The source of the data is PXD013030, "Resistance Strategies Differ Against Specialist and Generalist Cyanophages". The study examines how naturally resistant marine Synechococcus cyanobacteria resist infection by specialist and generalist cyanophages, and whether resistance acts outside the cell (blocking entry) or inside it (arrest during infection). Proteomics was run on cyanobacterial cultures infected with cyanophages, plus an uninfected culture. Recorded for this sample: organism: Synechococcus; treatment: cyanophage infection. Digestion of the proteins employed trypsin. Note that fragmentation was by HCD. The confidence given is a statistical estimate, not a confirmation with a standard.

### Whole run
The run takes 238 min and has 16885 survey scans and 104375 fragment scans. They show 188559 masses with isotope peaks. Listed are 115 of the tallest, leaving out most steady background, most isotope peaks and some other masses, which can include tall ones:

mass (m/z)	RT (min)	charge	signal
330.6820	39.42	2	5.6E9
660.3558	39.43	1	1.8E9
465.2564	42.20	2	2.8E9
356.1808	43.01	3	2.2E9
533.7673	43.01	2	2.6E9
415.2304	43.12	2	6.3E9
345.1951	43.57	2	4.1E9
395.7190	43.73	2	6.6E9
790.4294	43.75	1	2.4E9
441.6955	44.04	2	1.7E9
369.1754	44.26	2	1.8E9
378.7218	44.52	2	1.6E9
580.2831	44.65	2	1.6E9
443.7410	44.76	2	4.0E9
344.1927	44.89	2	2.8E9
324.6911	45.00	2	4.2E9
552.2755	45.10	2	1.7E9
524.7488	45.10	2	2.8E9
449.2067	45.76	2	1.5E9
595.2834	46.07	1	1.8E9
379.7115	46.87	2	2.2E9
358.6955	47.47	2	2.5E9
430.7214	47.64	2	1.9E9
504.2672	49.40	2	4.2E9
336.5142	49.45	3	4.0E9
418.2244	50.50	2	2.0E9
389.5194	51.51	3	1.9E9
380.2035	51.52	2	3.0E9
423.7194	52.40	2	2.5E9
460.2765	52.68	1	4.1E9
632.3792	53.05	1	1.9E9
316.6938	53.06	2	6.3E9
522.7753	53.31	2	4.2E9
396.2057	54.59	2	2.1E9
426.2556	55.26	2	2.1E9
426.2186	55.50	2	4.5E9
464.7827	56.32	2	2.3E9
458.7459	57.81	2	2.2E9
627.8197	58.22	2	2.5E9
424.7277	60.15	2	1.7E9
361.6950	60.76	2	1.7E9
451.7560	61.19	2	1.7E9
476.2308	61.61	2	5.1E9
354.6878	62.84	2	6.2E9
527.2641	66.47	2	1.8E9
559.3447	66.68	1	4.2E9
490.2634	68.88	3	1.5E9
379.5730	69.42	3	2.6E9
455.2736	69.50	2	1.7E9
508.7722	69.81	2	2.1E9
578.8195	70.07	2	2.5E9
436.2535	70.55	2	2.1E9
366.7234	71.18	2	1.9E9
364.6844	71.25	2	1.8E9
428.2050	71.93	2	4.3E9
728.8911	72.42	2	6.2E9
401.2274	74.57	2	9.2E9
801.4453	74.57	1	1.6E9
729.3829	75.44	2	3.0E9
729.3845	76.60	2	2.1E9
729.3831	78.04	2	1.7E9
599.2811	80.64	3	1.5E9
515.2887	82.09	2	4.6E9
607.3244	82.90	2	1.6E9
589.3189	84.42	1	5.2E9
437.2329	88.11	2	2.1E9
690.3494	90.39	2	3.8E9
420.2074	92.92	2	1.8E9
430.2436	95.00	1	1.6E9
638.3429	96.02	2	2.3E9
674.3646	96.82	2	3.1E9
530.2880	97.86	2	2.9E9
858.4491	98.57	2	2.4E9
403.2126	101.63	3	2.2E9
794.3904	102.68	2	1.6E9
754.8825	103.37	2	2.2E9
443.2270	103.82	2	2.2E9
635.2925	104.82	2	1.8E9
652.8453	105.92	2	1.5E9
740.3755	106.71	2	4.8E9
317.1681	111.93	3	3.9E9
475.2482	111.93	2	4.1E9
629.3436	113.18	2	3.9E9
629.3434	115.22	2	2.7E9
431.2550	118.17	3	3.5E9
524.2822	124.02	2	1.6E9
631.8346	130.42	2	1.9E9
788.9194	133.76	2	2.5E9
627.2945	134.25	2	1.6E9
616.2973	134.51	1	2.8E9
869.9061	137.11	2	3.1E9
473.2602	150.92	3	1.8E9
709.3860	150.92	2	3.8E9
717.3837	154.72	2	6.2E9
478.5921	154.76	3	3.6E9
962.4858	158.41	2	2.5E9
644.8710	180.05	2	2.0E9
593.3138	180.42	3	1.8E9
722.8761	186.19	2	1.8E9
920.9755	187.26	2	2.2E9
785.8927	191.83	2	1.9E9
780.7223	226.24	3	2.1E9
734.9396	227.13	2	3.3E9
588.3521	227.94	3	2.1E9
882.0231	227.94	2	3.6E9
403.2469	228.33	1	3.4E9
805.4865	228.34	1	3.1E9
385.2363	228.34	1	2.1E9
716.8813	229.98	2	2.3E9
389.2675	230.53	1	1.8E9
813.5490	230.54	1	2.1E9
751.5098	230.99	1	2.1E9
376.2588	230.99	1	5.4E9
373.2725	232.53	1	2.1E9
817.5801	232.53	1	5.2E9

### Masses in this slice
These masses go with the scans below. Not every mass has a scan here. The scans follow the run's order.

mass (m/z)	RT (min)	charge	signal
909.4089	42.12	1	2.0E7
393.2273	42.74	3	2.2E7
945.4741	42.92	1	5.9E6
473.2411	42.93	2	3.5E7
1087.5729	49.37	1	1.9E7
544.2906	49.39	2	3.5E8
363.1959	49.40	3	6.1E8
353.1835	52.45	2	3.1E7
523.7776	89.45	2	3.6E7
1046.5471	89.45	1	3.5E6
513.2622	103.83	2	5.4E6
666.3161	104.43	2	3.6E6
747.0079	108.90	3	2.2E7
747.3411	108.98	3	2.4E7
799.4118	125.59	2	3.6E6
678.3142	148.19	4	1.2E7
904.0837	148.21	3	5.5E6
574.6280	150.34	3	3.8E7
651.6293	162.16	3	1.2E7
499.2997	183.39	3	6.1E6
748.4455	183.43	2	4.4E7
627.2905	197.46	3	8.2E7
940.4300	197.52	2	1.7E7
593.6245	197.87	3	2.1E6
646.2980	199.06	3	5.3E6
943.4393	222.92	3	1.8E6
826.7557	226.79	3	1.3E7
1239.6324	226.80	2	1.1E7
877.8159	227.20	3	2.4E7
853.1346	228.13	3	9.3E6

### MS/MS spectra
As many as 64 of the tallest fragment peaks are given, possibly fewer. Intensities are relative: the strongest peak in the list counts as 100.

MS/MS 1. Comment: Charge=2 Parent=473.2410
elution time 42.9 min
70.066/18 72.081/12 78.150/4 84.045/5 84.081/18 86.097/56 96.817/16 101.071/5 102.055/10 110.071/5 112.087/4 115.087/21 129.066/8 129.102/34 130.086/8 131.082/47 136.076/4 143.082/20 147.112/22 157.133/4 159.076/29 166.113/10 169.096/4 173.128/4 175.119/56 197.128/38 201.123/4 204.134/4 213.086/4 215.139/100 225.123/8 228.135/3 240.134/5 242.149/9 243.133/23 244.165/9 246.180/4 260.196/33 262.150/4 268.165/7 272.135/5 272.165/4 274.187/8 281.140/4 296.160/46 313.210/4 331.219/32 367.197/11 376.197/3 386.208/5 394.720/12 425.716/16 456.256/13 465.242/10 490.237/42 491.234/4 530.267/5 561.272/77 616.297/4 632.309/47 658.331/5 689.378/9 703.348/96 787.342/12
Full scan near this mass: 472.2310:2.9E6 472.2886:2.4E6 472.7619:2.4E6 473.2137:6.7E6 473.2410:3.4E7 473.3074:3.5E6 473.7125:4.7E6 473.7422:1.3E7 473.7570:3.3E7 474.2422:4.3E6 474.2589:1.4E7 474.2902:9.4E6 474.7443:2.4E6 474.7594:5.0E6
Fragment annotation:
y1+ +R	175.119
y2+ +S	262.150
y3+ +N	376.197
y4+ +N	490.237
y5+ +A	561.272
y5++	281.140
y6+ +A	632.309
y7+ +A	703.348
b2+ +EI	243.133
y5-H2O++	272.135
b2-H2O+	225.123
b3-H2O+	296.160
b4-H2O+	367.197
a1+	102.055
a2+	215.139
int. AA-CO	115.087
int. AA	143.082
E-H2O immonium	84.045
L/I immonium	86.097
R-NH3 immonium	112.087
Top hit: EIAAANNSR, near certain

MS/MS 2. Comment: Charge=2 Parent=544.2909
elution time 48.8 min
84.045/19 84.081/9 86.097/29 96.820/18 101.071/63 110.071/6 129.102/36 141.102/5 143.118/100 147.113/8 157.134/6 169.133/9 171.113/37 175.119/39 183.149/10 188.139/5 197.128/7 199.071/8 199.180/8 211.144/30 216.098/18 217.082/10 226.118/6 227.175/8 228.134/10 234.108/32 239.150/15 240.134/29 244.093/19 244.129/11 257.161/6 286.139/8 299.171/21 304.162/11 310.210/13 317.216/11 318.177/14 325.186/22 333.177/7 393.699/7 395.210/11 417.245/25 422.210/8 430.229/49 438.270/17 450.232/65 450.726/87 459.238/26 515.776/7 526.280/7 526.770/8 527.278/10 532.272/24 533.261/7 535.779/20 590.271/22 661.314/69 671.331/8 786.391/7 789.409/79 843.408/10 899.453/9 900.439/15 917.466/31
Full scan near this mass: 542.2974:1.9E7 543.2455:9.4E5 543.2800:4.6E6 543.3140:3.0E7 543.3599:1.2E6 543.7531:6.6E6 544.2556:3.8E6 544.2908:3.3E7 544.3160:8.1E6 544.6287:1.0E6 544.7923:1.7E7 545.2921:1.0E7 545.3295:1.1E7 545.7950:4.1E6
Fragment annotation:
y1+ +R	175.119
y2+ +E	304.162
y3+ +I	417.245
y4+ +D	532.272
y5+ +E	661.314
y6+ +K	789.409
y6++	395.210
y7+ +Q	917.466
y7++	459.238
y8++ +I	515.776
b2+ +GI	171.113
b3+ +Q	299.171
b6+ +KED	671.331
y7-H2O+	899.453
y7-NH3+	900.439
y7-H2O++	450.232
y7-NH3++	450.726
a2+	143.118
prec-NH3++	535.779
int. QK	257.161
E-H2O immonium	84.045
K-NH3 immonium	84.081
L/I immonium	86.097
Q immonium	101.071
Top hit: GIQKEDIER, near certain

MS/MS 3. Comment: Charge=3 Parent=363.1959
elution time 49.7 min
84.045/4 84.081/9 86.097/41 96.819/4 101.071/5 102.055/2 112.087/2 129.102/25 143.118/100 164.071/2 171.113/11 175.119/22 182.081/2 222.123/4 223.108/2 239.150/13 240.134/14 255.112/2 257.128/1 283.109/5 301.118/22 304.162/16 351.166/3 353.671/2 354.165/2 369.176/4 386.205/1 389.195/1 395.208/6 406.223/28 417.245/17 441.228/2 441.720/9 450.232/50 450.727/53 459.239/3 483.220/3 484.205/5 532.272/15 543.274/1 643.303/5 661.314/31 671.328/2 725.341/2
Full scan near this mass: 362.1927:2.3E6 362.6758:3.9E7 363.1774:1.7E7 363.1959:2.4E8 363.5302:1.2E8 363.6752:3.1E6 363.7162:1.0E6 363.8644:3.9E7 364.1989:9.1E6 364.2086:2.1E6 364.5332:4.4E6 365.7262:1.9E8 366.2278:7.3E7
Same neutral mass as scan 2, in a different charge state. The peaks in common include that scan's b6+, y1+, y2+, y3+, y4+, y5+, y6++ and y7++.
Fragment annotation:
y1+ +R	175.119
y2+ +E	304.162
y3+ +I	417.245
y4+ +D	532.272
y5+ +E	661.314
y6++ +K	395.208
y7++ +Q	459.239
b2+ +GI	171.113
b6+	671.328
y5-H2O+	643.303
y6-H2O++	386.205
y7-H2O++	450.232
y7-NH3++	450.727
a2+	143.118
E-H2O immonium	84.045
K-NH3 immonium	84.081
L/I immonium	86.097
Q immonium	101.071
E immonium	102.055
R-NH3 immonium	112.087
Top hit: GIQKEDIER, near certain

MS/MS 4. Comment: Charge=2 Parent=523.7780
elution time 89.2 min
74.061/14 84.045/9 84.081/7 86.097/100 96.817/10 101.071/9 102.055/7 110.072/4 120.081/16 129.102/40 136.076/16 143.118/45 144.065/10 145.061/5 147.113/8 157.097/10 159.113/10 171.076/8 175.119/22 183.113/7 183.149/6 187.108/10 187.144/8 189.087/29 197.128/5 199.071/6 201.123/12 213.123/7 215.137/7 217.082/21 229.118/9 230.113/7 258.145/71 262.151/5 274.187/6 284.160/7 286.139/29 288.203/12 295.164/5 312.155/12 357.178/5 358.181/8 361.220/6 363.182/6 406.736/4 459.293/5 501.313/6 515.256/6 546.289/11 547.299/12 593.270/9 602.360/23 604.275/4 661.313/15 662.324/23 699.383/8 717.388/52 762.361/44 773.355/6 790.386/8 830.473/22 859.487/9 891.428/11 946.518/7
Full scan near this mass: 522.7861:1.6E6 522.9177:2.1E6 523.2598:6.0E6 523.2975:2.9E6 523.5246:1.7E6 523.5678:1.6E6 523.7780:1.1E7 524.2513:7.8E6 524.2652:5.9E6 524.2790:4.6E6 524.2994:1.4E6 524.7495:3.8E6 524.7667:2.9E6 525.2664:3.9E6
Fragment annotation:
y1+ +R	175.119
y2+ +V	274.187
y4+ +NI	501.313
y5+ +T	602.360
y6+ +D	717.388
y7+ +I	830.473
b2+ +DT	217.082
y6-H2O+	699.383
y7-H2O++	406.736
b2-H2O+	199.071
b3-H2O+	312.155
a2+	189.087
T immonium	74.061
L/I immonium	86.097
Top hit: DTIDTNIVR, near certain

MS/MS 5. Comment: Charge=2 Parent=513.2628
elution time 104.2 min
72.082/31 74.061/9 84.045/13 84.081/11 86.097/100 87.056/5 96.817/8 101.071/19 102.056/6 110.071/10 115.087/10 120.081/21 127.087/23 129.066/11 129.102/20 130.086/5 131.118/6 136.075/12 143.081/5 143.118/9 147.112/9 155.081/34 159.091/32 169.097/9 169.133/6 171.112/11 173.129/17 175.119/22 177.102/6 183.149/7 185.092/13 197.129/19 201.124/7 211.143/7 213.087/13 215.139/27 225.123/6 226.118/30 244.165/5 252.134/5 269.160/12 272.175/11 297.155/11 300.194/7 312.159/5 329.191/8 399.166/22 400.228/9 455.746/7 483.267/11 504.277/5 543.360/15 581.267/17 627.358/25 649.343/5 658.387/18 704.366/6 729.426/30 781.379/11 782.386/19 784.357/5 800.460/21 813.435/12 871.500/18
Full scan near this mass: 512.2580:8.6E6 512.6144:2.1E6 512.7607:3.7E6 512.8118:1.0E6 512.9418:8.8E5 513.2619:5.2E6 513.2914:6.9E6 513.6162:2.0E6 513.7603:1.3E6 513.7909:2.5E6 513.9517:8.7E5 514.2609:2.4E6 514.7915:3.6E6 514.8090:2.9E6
Fragment annotation:
y1+ +R	175.119
y3+ +PG	329.191
y4+ +A	400.228
y6+ +IN	627.358
y7+ +W	813.435
y8++ +P	455.746
b2+ +DP	213.087
b3+ +W	399.166
a2+	185.092
int. APG	226.118
L/I immonium	86.097
N immonium	87.056
W immonium	159.091
Top hit: DPWINAPGR, very likely

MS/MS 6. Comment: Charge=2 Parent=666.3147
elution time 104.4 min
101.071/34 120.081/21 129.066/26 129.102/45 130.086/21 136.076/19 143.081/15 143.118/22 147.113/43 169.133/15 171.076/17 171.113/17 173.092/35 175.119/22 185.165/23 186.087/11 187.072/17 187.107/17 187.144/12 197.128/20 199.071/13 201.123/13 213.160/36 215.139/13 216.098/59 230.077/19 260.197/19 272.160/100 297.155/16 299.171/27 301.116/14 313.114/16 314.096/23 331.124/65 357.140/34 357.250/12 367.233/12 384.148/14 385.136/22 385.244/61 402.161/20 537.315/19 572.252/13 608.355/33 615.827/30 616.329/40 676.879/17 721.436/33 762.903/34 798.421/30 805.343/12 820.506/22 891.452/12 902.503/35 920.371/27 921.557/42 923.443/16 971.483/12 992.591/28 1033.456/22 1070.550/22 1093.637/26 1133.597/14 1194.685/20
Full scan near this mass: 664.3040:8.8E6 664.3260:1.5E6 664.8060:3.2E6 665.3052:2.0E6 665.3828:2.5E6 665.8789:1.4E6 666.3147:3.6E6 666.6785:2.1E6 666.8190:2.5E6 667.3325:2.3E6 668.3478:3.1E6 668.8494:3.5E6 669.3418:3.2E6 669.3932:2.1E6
Fragment annotation:
y1+ +K	147.113
y6+	805.343
y7+ +D	920.371
y8+ +L	1033.456
b2+ +LG	171.113
b3+ +Q	299.171
y1-H2O+	129.102
y1-NH3+	130.086
y9-H2O++	572.252
a2+	143.118
Q immonium	101.071
Top hit: LGQLDNQDWDK, very likely

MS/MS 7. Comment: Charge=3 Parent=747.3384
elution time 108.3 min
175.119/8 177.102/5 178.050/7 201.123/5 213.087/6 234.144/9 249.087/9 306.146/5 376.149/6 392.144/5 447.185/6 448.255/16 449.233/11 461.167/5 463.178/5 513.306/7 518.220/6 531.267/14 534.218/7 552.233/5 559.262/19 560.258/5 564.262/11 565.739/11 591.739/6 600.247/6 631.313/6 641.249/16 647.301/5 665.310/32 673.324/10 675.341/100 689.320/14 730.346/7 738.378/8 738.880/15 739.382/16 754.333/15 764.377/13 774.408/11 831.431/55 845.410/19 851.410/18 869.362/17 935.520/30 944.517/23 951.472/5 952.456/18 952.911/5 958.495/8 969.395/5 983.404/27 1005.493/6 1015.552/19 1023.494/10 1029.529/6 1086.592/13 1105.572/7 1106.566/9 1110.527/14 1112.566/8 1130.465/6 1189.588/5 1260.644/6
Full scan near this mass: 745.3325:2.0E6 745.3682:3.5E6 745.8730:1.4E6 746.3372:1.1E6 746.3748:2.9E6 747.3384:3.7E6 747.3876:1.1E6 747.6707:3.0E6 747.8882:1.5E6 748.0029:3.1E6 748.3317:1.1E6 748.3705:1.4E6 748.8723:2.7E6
Fragment annotation:
y4+	449.233
y5+ +N[+0.9840]	564.262
y6+ +T	665.310
y7+ +V	764.377
y8+ +S	851.410
y9+ +T	952.456
y10+ +A	1023.494
y11+ +S	1110.527
b6+	641.249
b7+ +I	754.333
b8+ +D	869.362
b9+ +N	983.404
b10+ +F	1130.465
b10++	565.739
y6-H2O+	647.301
y10-H2O+	1005.493
b11-H2O++	600.247
int. FSA	306.146
Top hit: HTDATDIDNFSATSVTN[+0.9840]NSTK, very likely; or HTDATDIDNFSATSVTNN[+0.9840]STK, long shot

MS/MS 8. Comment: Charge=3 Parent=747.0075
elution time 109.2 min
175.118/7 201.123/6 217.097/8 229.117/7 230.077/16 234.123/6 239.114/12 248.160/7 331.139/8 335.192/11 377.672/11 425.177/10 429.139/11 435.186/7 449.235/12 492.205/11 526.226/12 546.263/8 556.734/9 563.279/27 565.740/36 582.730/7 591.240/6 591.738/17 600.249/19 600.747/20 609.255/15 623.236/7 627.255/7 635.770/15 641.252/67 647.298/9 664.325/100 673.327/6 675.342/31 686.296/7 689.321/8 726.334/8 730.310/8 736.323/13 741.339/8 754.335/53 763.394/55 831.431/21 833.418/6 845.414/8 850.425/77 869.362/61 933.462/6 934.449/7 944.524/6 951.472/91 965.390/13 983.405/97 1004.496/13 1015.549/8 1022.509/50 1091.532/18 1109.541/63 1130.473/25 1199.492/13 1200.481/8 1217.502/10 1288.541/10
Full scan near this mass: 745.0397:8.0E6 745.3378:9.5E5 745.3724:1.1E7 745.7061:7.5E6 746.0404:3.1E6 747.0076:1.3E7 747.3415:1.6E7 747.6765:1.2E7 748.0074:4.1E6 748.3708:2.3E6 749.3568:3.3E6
Against scan 7, this peptide measures about 0.99 Da lighter. Recurring here: that scan's b6+, b7+, b8+, b9+, b10+, b10++ and y4+. Moved by the same mass: scan 7's y5+ to 563.279, y6+ to 664.325, y7+ to 763.394, y8+ to 850.425, y9+ to 951.472.
Fragment annotation:
y2+ +TK	248.160
y3+ +S	335.192
y4+ +N	449.235
y5+ +N	563.279
y6+ +T	664.325
y7+ +V	763.394
y8+ +S	850.425
y9+ +T	951.472
y10+ +A	1022.509
y11+ +S	1109.541
b2+ +HT	239.114
b4+ +DA	425.177
b5+ +T	526.226
b6+ +D	641.252
b7+ +I	754.335
b7++	377.672
b8+ +D	869.362
b8++	435.186
b9+ +N	983.405
b9++	492.205
b10+ +F	1130.473
b10++	565.740
b11+ +S	1217.502
b11++	609.255
b12+ +A	1288.541
y6-NH3+	647.298
y9-H2O+	933.462
y9-NH3+	934.449
y10-H2O+	1004.496
y11-H2O+	1091.532
b6-H2O+	623.236
b7-H2O+	736.323
b9-H2O+	965.390
b10-H2O++	556.734
b11-H2O+	1199.492
b11-NH3+	1200.481
b11-H2O++	600.249
b11-NH3++	600.747
b12-H2O++	635.770
b13-H2O++	686.296
prec-NH3+++	741.339
int. VT	201.123
int. DI	229.117
int. DN	230.077
Top hit: HTDATDIDNFSATSVTNNSTK, near certain

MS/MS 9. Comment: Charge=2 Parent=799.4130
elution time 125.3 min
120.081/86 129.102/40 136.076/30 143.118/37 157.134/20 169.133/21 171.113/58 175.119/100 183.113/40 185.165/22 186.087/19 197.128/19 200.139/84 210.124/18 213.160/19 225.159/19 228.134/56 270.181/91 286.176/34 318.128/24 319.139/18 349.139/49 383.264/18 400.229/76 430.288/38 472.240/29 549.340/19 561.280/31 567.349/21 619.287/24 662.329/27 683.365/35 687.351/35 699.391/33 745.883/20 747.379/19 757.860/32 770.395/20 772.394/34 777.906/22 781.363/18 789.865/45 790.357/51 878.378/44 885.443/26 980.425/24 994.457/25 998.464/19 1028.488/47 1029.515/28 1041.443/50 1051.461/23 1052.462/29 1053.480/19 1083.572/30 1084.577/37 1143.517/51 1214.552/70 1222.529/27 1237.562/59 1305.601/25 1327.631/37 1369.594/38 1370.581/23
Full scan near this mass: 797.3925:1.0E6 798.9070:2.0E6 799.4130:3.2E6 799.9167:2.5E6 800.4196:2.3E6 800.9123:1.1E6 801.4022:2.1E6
Fragment annotation:
y1+ +R	175.119
y3+ +PQ	400.229
y5+ +PW	683.365
y6+ +S	770.395
y9+ +GSN	1028.488
y10+ +D	1143.517
y11+ +A	1214.552
y12+ +I	1327.631
b2+ +AV	171.113
b3+ +V	270.181
b4+ +I	383.264
a2+	143.118
Top hit: AVVIADGSNSPWPQR at M+1, near certain

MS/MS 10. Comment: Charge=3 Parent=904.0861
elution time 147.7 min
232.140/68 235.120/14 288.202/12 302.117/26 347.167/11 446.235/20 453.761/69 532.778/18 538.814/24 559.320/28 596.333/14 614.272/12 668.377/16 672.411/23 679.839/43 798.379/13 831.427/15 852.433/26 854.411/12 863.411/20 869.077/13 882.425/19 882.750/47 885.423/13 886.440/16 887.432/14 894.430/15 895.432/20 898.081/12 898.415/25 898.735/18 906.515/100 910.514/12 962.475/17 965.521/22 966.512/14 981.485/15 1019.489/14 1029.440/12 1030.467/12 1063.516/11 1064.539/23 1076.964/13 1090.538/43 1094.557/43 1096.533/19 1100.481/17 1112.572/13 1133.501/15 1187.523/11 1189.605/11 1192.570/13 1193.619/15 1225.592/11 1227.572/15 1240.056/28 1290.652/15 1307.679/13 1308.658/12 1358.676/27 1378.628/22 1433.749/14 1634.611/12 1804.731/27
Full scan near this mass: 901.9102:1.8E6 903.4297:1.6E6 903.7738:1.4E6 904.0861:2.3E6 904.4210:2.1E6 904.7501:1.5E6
Fragment annotation:
y2+ +GR	232.140
y3+ +D	347.167
y4+ +V	446.235
y5+ +I	559.320
y6+ +L	672.411
y8+ +PH	906.515
y8++	453.761
y10++ +GL	538.814
y11++ +D	596.333
y19++	1030.467
b8+	1029.440
b9+ +A	1100.481
b10+ +S	1187.523
b14+	1634.611
b16+ +GL	1804.731
b22++	1240.056
prec-CH4SO+++	882.750
prec-H2O+++	898.081
prec-NH3+++	898.415
Top hit: ARFEM[+15.9949]YSQASC[+57.0215]GDDGLPHLIVDGR, near certain

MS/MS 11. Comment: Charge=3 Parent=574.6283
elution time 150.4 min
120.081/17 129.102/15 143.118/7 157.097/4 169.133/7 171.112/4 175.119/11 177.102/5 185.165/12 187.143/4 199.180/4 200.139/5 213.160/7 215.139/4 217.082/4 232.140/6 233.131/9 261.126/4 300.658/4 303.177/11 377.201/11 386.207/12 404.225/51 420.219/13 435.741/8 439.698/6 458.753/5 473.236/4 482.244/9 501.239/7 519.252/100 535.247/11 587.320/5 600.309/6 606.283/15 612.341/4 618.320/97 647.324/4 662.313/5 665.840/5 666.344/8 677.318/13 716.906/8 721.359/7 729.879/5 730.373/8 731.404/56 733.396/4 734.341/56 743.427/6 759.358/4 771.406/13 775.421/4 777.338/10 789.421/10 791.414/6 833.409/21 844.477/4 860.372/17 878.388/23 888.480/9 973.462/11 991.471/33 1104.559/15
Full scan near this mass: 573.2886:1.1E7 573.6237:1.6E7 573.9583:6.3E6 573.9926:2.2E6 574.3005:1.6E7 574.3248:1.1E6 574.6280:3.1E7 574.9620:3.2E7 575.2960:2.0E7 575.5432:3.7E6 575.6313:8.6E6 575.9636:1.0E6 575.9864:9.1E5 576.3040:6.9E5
Fragment annotation:
y1+ +R	175.119
y2+ +G	232.140
y3+ +A	303.177
y4+ +T	404.225
y5+ +D	519.252
y6+ +V	618.320
y7+ +L	731.404
b2+ +AK	200.139
b6+	662.313
b7+ +D	777.338
b8+ +T	878.388
b8++	439.698
b9+ +L	991.471
b10+ +L	1104.559
y5-H2O+	501.239
y6-H2O+	600.309
y6-H2O++	300.658
b8-H2O+	860.372
b9-H2O+	973.462
int. LV-CO	185.165
int. TL-CO	187.143
int. LV	213.160
int. TL	215.139
int. DT	217.082
F immonium	120.081
Top hit: AKEEGFDTLLVDTAGR, near certain

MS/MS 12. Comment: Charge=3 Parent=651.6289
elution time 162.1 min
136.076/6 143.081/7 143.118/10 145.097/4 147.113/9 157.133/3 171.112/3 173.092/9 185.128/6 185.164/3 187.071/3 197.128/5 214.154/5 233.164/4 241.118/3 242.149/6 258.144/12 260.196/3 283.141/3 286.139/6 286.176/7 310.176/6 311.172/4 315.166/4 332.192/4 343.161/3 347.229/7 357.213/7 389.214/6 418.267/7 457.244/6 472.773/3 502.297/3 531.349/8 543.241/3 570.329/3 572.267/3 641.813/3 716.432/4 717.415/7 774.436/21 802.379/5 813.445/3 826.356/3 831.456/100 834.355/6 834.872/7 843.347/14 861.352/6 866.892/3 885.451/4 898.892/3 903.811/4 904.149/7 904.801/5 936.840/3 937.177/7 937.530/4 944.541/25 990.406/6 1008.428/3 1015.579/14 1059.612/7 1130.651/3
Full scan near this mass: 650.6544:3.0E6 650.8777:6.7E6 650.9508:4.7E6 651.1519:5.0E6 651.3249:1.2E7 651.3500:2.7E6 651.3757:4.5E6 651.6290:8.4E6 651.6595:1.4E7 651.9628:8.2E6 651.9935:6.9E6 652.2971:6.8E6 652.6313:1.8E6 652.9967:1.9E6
Fragment annotation:
y1+ +K	147.113
y2+ +Y	310.176
y3+ +F	457.244
y4+ +I	570.329
y6+ +WE	885.451
y13++	898.892
b2+ +[+57.0215]-VE	286.139
y13-CH4SO++	866.892
a2+	258.144
Y immonium	136.076
Top hit: [+57.0215]-VEDDYNKM[+15.9949]WEIFYK, toss-up

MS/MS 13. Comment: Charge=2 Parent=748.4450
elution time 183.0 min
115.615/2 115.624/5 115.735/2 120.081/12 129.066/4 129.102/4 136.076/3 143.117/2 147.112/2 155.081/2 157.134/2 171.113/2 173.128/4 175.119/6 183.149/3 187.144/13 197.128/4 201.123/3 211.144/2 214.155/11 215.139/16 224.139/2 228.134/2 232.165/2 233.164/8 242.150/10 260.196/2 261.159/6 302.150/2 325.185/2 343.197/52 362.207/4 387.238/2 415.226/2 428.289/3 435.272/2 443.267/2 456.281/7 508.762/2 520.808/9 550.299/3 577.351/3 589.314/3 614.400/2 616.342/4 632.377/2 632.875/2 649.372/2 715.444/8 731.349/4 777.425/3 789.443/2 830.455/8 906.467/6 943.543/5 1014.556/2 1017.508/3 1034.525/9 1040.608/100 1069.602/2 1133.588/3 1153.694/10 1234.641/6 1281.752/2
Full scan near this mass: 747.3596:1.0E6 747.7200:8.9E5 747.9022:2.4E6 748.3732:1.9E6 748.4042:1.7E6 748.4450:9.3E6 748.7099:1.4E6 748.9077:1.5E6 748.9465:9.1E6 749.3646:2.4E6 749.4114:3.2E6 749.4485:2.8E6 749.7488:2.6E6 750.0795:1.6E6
Fragment annotation:
y1+ +R	175.119
y6+	614.400
y7+ +T	715.444
y10+ +PID	1040.608
y10++	520.808
y11+ +I	1153.694
y11++	577.351
y12+ +Q	1281.752
b2+ +TL	215.139
b3+ +Q	343.197
b4+ +I	456.281
y12-H2O++	632.377
b2-H2O+	197.128
b3-H2O+	325.185
a2+	187.144
a4+	428.289
int. VA-CO	143.117
int. VA	171.113
int. IP-CO	183.149
int. IP	211.144
int. LQ-CO	214.155
int. LQ	242.150
y12-H2O++ M+1	632.875
Top hit: TLQIPIDTGVVALR, near certain

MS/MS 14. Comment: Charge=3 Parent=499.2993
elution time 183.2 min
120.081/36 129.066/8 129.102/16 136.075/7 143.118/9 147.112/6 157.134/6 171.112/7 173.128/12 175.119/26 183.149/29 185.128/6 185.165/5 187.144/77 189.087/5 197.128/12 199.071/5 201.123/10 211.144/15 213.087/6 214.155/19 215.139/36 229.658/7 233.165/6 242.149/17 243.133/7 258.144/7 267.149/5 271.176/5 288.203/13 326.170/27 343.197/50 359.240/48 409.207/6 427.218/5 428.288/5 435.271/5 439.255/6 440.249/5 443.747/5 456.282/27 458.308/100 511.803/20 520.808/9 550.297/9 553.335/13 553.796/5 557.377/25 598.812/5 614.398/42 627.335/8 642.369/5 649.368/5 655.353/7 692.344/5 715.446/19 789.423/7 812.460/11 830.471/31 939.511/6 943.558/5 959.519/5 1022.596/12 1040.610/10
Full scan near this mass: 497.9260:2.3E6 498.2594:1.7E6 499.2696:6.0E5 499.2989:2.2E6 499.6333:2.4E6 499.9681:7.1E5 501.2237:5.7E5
Same neutral mass as scan 13, at another charge and at about the same time. Recurring here: scan 13's b2+, b3+, b4+, y1+, y6+, y7+, y10+ and y10++.
Fragment annotation:
y1+ +R	175.119
y2+ +L	288.203
y3+ +A	359.240
y4+ +V	458.308
y4++	229.658
y5+ +V	557.377
y6+ +G	614.398
y7+ +T	715.446
y8+ +D	830.471
y9+ +I	943.558
y10+ +P	1040.610
y10++	520.808
b2+ +TL	215.139
b3+ +Q	343.197
b4+ +I	456.282
b5+ +P	553.335
b9+	939.511
y2-NH3+	271.176
y8-H2O+	812.460
y10-H2O+	1022.596
y10-H2O++	511.803
b2-H2O+	197.128
b3-NH3+	326.170
b4-NH3+	439.255
a2+	187.144
a4+	428.288
int. VA-CO	143.118
int. AL-CO	157.134
int. VA	171.112
int. IP-CO	183.149
int. AL	185.128
int. IP	211.144
int. LQ-CO	214.155
int. LQ	242.149
int. TGV	258.144
int. PIDT	427.218
Top hit: TLQIPIDTGVVALR, near certain

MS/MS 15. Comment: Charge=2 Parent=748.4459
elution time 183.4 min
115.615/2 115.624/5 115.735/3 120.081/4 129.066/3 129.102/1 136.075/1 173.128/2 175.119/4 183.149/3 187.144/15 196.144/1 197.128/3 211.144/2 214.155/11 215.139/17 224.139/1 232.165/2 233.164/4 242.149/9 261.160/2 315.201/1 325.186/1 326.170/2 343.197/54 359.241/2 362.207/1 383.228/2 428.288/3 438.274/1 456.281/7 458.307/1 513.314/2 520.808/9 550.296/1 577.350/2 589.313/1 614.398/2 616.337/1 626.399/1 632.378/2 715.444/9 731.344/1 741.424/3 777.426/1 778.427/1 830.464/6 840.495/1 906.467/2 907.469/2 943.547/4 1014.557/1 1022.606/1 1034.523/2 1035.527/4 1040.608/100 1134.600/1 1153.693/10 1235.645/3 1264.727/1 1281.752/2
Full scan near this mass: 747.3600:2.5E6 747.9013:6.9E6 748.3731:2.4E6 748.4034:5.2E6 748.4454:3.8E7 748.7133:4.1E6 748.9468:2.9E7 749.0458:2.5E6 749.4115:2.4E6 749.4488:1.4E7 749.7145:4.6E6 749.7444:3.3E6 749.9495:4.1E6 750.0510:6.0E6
The same neutral mass as scan 14, at another charge and at about the same time. The peaks in common include that scan's y1+, y3+, y4+, y6+, y7+, y8+, y10+ and y10++.
Fragment annotation:
y1+ +R	175.119
y3+ +AL	359.241
y4+ +V	458.307
y6+ +GV	614.398
y7+ +T	715.444
y8+ +D	830.464
y10+ +PI	1040.608
y10++	520.808
y11+ +I	1153.693
y11++	577.350
y12+ +Q	1281.752
b2+ +TL	215.139
b3+ +Q	343.197
b4+ +I	456.281
y10-H2O+	1022.606
y12-NH3+	1264.727
y12-H2O++	632.378
b2-H2O+	197.128
b3-H2O+	325.186
b3-NH3+	326.170
b4-H2O+	438.274
a2+	187.144
a3+	315.201
a4+	428.288
int. IP-CO	183.149
int. IP	211.144
int. LQ-CO	214.155
int. LQ	242.149
Top hit: TLQIPIDTGVVALR, near certain

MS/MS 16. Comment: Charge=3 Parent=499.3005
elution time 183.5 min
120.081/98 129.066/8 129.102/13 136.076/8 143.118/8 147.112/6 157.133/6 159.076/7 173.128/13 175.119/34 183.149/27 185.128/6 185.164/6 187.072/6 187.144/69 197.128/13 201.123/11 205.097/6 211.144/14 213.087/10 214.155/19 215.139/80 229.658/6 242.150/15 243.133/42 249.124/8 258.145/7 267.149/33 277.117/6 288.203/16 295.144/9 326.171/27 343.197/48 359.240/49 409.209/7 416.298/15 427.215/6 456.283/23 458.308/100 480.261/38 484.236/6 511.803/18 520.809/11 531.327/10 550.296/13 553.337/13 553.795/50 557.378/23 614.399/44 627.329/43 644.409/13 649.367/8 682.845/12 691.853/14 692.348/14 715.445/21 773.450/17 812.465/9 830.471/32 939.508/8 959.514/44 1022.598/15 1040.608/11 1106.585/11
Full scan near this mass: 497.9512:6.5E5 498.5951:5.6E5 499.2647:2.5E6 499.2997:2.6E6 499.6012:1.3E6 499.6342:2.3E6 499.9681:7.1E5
Same neutral mass as scan 15, at another charge and at about the same time. Recurring here: scan 15's y1+, y3+, y4+, y6+, y7+, y8+, y10+ and y10++.
Fragment annotation:
y1+ +R	175.119
y2+ +L	288.203
y3+ +A	359.240
y4+ +V	458.308
y4++	229.658
y5+ +V	557.378
y6+ +G	614.399
y7+ +T	715.445
y8+ +D	830.471
y10+ +PI	1040.608
y10++	520.809
b2+ +TL	215.139
b3+ +Q	343.197
b4+ +I	456.283
b5+ +P	553.337
b9+	939.508
y8-H2O+	812.465
y10-H2O+	1022.598
y10-H2O++	511.803
b2-H2O+	197.128
b3-NH3+	326.171
a2+	187.144
int. AL-CO	157.133
int. TG	159.076
int. IP-CO	183.149
int. AL	185.128
int. IP	211.144
int. LQ-CO	214.155
int. LQ	242.150
int. TGV	258.145
int. PIDT	427.215
int. PIDTG	484.236
Top hit: TLQIPIDTGVVALR, near certain
Likely also present: LEFFGEELDKLR, 3+, precursor 499.26. Ions: b2+ 243.133, y3+ 416.298, y4+ 531.327, y5+ 644.409, y6+ 773.450, y8+ 959.514, y9+ 1106.585

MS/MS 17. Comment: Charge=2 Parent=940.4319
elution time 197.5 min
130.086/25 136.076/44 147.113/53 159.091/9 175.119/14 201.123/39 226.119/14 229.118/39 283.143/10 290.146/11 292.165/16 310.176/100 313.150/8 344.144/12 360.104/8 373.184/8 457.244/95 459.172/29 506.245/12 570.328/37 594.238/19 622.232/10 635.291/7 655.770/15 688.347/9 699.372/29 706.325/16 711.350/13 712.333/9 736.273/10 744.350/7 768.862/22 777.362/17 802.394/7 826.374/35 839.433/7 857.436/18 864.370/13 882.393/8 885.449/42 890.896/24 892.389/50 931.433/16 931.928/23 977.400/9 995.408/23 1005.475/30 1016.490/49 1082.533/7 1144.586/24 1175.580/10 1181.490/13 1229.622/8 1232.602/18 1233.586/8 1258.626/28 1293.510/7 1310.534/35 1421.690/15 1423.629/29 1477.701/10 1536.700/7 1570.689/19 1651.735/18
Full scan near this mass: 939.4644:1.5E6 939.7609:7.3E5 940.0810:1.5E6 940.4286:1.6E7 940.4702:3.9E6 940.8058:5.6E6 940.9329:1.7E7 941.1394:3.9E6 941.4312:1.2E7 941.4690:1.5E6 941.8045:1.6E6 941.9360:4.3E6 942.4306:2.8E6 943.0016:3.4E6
Fragment annotation:
y1+ +K	147.113
y2+ +Y	310.176
y3+ +F	457.244
y4+ +I	570.328
y5+ +E	699.372
y6+ +W	885.449
y7+ +M	1016.490
y8+ +K	1144.586
y9+ +N	1258.626
y10+ +Y	1421.690
y10++	711.350
y11++ +D	768.862
y12+ +D	1651.735
y12++	826.374
y13++ +E	890.896
b2+ +VE	229.118
b3+ +D	344.144
b4+ +D	459.172
b5+ +Y	622.232
b6+ +N	736.273
b7+ +K	864.370
b8+ +M	995.408
b9+ +W	1181.490
b10+ +E	1310.534
b10++	655.770
b11+ +I	1423.629
b12+ +F	1570.689
y1-NH3+	130.086
y2-H2O+	292.165
b8-H2O+	977.400
b10-NH3+	1293.510
a2+	201.123
a5+	594.238
prec-H2O++	931.433
int. EDD	360.104
Y immonium	136.076
W immonium	159.091
prec-H2O++ M+1	931.928
Top hit: VEDDYNKMWEIFYK, near certain

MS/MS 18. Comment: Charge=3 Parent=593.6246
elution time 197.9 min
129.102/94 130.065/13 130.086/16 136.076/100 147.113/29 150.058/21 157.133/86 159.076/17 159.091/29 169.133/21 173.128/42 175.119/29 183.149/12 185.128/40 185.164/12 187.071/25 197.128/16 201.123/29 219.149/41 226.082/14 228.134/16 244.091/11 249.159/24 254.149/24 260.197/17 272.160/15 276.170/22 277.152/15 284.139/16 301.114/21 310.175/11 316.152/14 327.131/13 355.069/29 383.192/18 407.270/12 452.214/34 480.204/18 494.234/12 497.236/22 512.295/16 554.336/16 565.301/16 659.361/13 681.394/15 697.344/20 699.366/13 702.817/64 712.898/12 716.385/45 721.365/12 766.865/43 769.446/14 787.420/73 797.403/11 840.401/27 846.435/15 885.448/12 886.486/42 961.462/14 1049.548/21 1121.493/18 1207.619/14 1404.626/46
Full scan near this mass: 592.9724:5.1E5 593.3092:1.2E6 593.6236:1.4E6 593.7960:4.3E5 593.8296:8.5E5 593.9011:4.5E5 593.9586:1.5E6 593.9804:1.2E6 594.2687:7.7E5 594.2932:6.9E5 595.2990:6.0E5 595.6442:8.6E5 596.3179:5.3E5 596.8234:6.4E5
Fragment annotation:
y1+ +K	147.113
y2+ +L	260.197
y3+ +F	407.270
y4+ +F	554.336
y6+ +EY	846.435
y7+ +D	961.462
y8+ +C[+57.0215]	1121.493
y10+ +PW	1404.626
y10++	702.817
y11++ +K	766.865
y12++ +F	840.401
y1-H2O+	129.102
y1-NH3+	130.086
b4-NH3++	228.134
a2+	219.149
Y immonium	136.076
W immonium	159.091
Top hit: VFKPWC[+57.0215]DEYFFLK, near certain
Likely also present: ALSIDAGTYVAGFSHLR, 3+, precursor 593.31. Ions: y1+ 175.119, b2+ 185.128, b3+ 272.160, y4+ 512.295, y5+ 659.361, y6+ 716.385, y7+ 787.420, y8+ 886.486, y9+ 1049.548, y11+ 1207.619

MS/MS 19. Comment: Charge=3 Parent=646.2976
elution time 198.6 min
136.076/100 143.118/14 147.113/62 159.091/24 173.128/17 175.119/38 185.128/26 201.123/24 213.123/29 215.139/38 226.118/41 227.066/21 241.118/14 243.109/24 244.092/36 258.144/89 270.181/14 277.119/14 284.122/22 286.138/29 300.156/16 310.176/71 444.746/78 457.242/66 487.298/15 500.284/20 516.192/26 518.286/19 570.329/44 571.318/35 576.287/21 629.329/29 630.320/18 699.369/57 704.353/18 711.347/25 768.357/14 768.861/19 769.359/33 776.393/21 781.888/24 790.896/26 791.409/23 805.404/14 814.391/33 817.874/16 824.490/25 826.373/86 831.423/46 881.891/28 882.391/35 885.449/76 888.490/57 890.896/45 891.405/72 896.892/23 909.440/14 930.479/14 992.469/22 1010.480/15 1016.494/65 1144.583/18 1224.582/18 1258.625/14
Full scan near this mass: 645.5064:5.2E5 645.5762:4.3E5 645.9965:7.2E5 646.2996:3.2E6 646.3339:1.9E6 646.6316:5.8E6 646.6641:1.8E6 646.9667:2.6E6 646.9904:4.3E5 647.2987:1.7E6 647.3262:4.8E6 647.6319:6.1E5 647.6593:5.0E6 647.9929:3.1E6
Relative to scan 17, this peptide measures about 57.02 Da heavier. Shared peaks include that scan's y6+, y7+, y8+, y9+, y10++, y11++, y12++ and y13++. Moved by the same mass: scan 17's b2+ to 286.138, b4+ to 516.192.
Fragment annotation:
y1+ +K	147.113
y2+ +Y	310.176
y3+ +F	457.242
y4+ +I	570.329
y5+ +E	699.369
y6+ +W	885.449
y7+ +M	1016.494
y8+ +K	1144.583
y9+ +N	1258.625
y10++ +Y	711.347
y11++ +D	768.861
y12++ +D	826.373
y13++ +E	890.896
b2+ +[+57.0215]-VE	286.138
b4+ +DD	516.192
y13-H2O++	881.891
y13-NH3++	882.391
a2+	258.144
Y immonium	136.076
W immonium	159.091
y11++ M+1	769.359
y13++ M+1	891.405
Top hit: [+57.0215]-VEDDYNKMWEIFYK, likely

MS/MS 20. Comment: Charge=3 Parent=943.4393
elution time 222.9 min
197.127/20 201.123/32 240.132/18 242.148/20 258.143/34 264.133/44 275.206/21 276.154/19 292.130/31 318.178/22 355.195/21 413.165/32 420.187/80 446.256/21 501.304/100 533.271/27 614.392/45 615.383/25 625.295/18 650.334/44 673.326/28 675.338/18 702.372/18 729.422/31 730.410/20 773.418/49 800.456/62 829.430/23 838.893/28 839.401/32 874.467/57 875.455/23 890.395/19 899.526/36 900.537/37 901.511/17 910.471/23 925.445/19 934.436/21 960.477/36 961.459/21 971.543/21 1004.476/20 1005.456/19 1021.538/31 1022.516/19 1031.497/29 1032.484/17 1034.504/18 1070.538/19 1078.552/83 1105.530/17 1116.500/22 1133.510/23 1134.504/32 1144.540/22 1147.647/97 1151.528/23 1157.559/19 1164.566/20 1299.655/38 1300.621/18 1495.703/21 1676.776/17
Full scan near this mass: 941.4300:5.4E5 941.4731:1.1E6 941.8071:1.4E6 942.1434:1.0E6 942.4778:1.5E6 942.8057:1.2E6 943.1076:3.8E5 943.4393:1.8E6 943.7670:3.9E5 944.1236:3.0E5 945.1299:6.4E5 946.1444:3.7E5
Fragment annotation:
y2+ +EK	276.154
y4+ +AV	446.256
y6+ +QQ	702.372
y7+ +A	773.418
y8+ +T	874.467
y9+ +F	1021.538
y10+ +G	1078.552
y15+	1676.776
y15++	838.893
b2+ +SL	201.123
b9+	1004.476
b10+ +F	1151.528
y2-H2O+	258.143
y18-NH3++	1032.484
b10-H2O+	1133.510
b10-NH3+	1134.504
int. FGL	318.178
int. PAED	413.165
y15++ M+1	839.401
Top hit: SLNFGLDEQFPAEDWGFTAQQAVEK at M+1, toss-up; or SLN[+0.9840]FGLDEQFPAEDWGFTAQQAVEK, long shot; or SLNFGLDEQ[+0.9840]FPAEDWGFTAQQAVEK, long shot

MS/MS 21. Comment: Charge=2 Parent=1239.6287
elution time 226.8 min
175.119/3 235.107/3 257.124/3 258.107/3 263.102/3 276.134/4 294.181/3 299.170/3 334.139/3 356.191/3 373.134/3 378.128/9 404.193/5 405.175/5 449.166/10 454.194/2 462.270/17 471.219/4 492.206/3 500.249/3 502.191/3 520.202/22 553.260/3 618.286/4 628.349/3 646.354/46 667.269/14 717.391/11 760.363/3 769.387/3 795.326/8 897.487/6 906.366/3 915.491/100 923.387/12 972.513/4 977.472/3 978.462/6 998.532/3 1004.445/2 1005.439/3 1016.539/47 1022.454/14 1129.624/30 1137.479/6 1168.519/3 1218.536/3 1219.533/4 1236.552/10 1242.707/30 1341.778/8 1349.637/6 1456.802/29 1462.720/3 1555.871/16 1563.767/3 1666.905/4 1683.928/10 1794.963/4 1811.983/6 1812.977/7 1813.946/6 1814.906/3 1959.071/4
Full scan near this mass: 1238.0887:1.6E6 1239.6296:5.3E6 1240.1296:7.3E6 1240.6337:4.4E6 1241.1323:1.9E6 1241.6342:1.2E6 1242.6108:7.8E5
Fragment annotation:
y2+ +FK	294.181
y4+ +PA	462.270
y6+ +PS	646.354
y7+ +A	717.391
y9+ +PT	915.491
y10+ +T	1016.539
y11+ +L	1129.624
y12+ +L	1242.707
y13+ +V	1341.778
y14+ +D	1456.802
y15+ +V	1555.871
y16+ +Q	1683.928
y17+ +Q	1811.983
y18+ +F	1959.071
b2+ +DF	263.102
b3+ +D	378.128
b4+ +A	449.166
b5+ +A	520.202
b6+ +F	667.269
b7+ +Q	795.326
b8+ +Q	923.387
b9+ +V	1022.454
b10+ +D	1137.479
b11+ +V	1236.552
b12+ +L	1349.637
b13+ +L	1462.720
b14+ +T	1563.767
y6-H2O+	628.349
y9-H2O+	897.487
y10-H2O+	998.532
y16-NH3+	1666.905
y17-NH3+	1794.963
b5-H2O+	502.191
b8-NH3+	906.366
b9-H2O+	1004.445
b11-H2O+	1218.536
b11-NH3+	1219.533
b17-H2O+	1814.906
a2+	235.107
a5+	492.206
int. QQ	257.124
int. DAA	258.107
int. FQ	276.134
int. FDA	334.139
int. QQV	356.191
int. FQQ	404.193
int. FDAA	405.175
int. QQVD	471.219
int. PSPAF	500.249
y17+ M+1	1812.977
Top hit: DFDAAFQQVDVLLTPTAPSPAFK, near certain

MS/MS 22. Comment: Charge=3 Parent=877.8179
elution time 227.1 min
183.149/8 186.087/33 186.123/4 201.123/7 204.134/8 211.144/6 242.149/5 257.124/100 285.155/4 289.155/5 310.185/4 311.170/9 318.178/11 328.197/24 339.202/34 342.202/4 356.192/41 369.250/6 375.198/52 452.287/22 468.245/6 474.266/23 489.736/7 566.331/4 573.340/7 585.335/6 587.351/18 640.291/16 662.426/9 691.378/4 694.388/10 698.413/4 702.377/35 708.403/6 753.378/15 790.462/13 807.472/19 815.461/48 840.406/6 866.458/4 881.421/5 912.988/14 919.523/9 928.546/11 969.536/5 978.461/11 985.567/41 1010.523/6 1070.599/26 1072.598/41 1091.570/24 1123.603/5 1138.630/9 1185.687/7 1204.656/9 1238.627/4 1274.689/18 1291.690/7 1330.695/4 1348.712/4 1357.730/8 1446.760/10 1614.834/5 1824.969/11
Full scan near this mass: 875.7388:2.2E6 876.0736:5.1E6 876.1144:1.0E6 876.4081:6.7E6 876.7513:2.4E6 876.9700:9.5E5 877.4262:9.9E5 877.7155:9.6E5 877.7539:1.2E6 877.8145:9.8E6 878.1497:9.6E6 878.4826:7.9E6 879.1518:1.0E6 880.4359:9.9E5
Fragment annotation: none made
Top hit: no confident match

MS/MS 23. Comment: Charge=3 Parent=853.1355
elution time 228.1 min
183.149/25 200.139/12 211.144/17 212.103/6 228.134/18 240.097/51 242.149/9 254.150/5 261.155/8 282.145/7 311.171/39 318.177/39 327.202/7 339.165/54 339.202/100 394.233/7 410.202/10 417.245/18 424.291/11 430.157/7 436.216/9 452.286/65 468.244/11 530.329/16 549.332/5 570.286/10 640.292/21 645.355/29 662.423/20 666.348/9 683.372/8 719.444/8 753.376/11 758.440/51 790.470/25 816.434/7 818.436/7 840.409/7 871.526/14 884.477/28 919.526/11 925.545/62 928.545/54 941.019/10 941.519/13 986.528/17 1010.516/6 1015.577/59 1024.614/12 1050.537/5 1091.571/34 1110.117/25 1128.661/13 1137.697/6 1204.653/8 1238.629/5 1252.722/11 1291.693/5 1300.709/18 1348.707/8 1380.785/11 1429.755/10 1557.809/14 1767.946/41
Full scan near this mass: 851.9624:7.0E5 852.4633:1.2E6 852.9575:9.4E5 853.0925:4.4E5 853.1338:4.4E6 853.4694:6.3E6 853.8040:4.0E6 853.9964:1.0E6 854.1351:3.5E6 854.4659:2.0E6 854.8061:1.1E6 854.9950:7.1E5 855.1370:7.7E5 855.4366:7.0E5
Fragment annotation:
y2+ +NK	261.155
y3+ +G	318.177
y4+ +V	417.245
y5+ +L	530.329
y6+ +D	645.355
y7+ +I	758.440
y8+ +I	871.526
y9+ +G	928.545
y10+ +S	1015.577
y13+ +GDL	1300.709
y16+ +GAE	1557.809
y18+ +PI	1767.946
y18++	884.477
y19++ +L	941.019
y22++ +PIQ	1110.117
b3+ +AN[-17.0265]A	240.097
b4+ +V	339.165
b5+ +P	436.216
a3+	212.103
a4+	311.171
int. PI-CO	183.149
int. PI	211.144
int. IQ	242.149
int. PIQ	339.202
int. PIQL	452.286
int. PIGAE	468.244
int. PIQLPI	662.423
y19++ M+1	941.519
Top hit: AN[-17.0265]AVPIQLPIGAEGDLSGIIDLVGNK, likely

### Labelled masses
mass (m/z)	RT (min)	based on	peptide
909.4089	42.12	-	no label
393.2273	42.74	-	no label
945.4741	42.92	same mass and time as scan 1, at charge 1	EIAAANNSR
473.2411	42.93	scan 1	EIAAANNSR
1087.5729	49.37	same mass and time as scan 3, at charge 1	GIQKEDIER
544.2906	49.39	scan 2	GIQKEDIER
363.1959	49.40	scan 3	GIQKEDIER
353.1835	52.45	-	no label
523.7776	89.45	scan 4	DTIDTNIVR
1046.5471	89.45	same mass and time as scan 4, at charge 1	DTIDTNIVR
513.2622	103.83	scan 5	DPWINAPGR
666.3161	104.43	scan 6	LGQLDNQDWDK
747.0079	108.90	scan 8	HTDATDIDNFSATSVTNNSTK
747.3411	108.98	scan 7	HTDATDIDNFSATSVTN[+0.9840]NSTK (site uncertain)
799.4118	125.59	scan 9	AVVIADGSNSPWPQR at M+1
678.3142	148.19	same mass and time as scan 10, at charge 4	ARFEM[+15.9949]YSQASC[+57.0215]GDDGLPHLIVDGR
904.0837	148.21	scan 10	ARFEM[+15.9949]YSQASC[+57.0215]GDDGLPHLIVDGR
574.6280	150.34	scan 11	AKEEGFDTLLVDTAGR
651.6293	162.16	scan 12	[+57.0215]-VEDDYNKM[+15.9949]WEIFYK (only a guess)
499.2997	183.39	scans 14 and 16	TLQIPIDTGVVALR
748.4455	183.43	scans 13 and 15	TLQIPIDTGVVALR
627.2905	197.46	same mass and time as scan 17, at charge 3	VEDDYNKMWEIFYK
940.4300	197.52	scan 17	VEDDYNKMWEIFYK
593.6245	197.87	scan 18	VFKPWC[+57.0215]DEYFFLK
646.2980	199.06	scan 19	[+57.0215]-VEDDYNKMWEIFYK (uncertain)
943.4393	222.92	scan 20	SLNFGLDEQFPAEDWGFTAQQAVEK at M+1 (uncertain)
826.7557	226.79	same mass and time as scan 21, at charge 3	DFDAAFQQVDVLLTPTAPSPAFK
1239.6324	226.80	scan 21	DFDAAFQQVDVLLTPTAPSPAFK
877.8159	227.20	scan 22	no label
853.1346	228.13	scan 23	AN[-17.0265]AVPIQLPIGAEGDLSGIIDLVGNK (uncertain)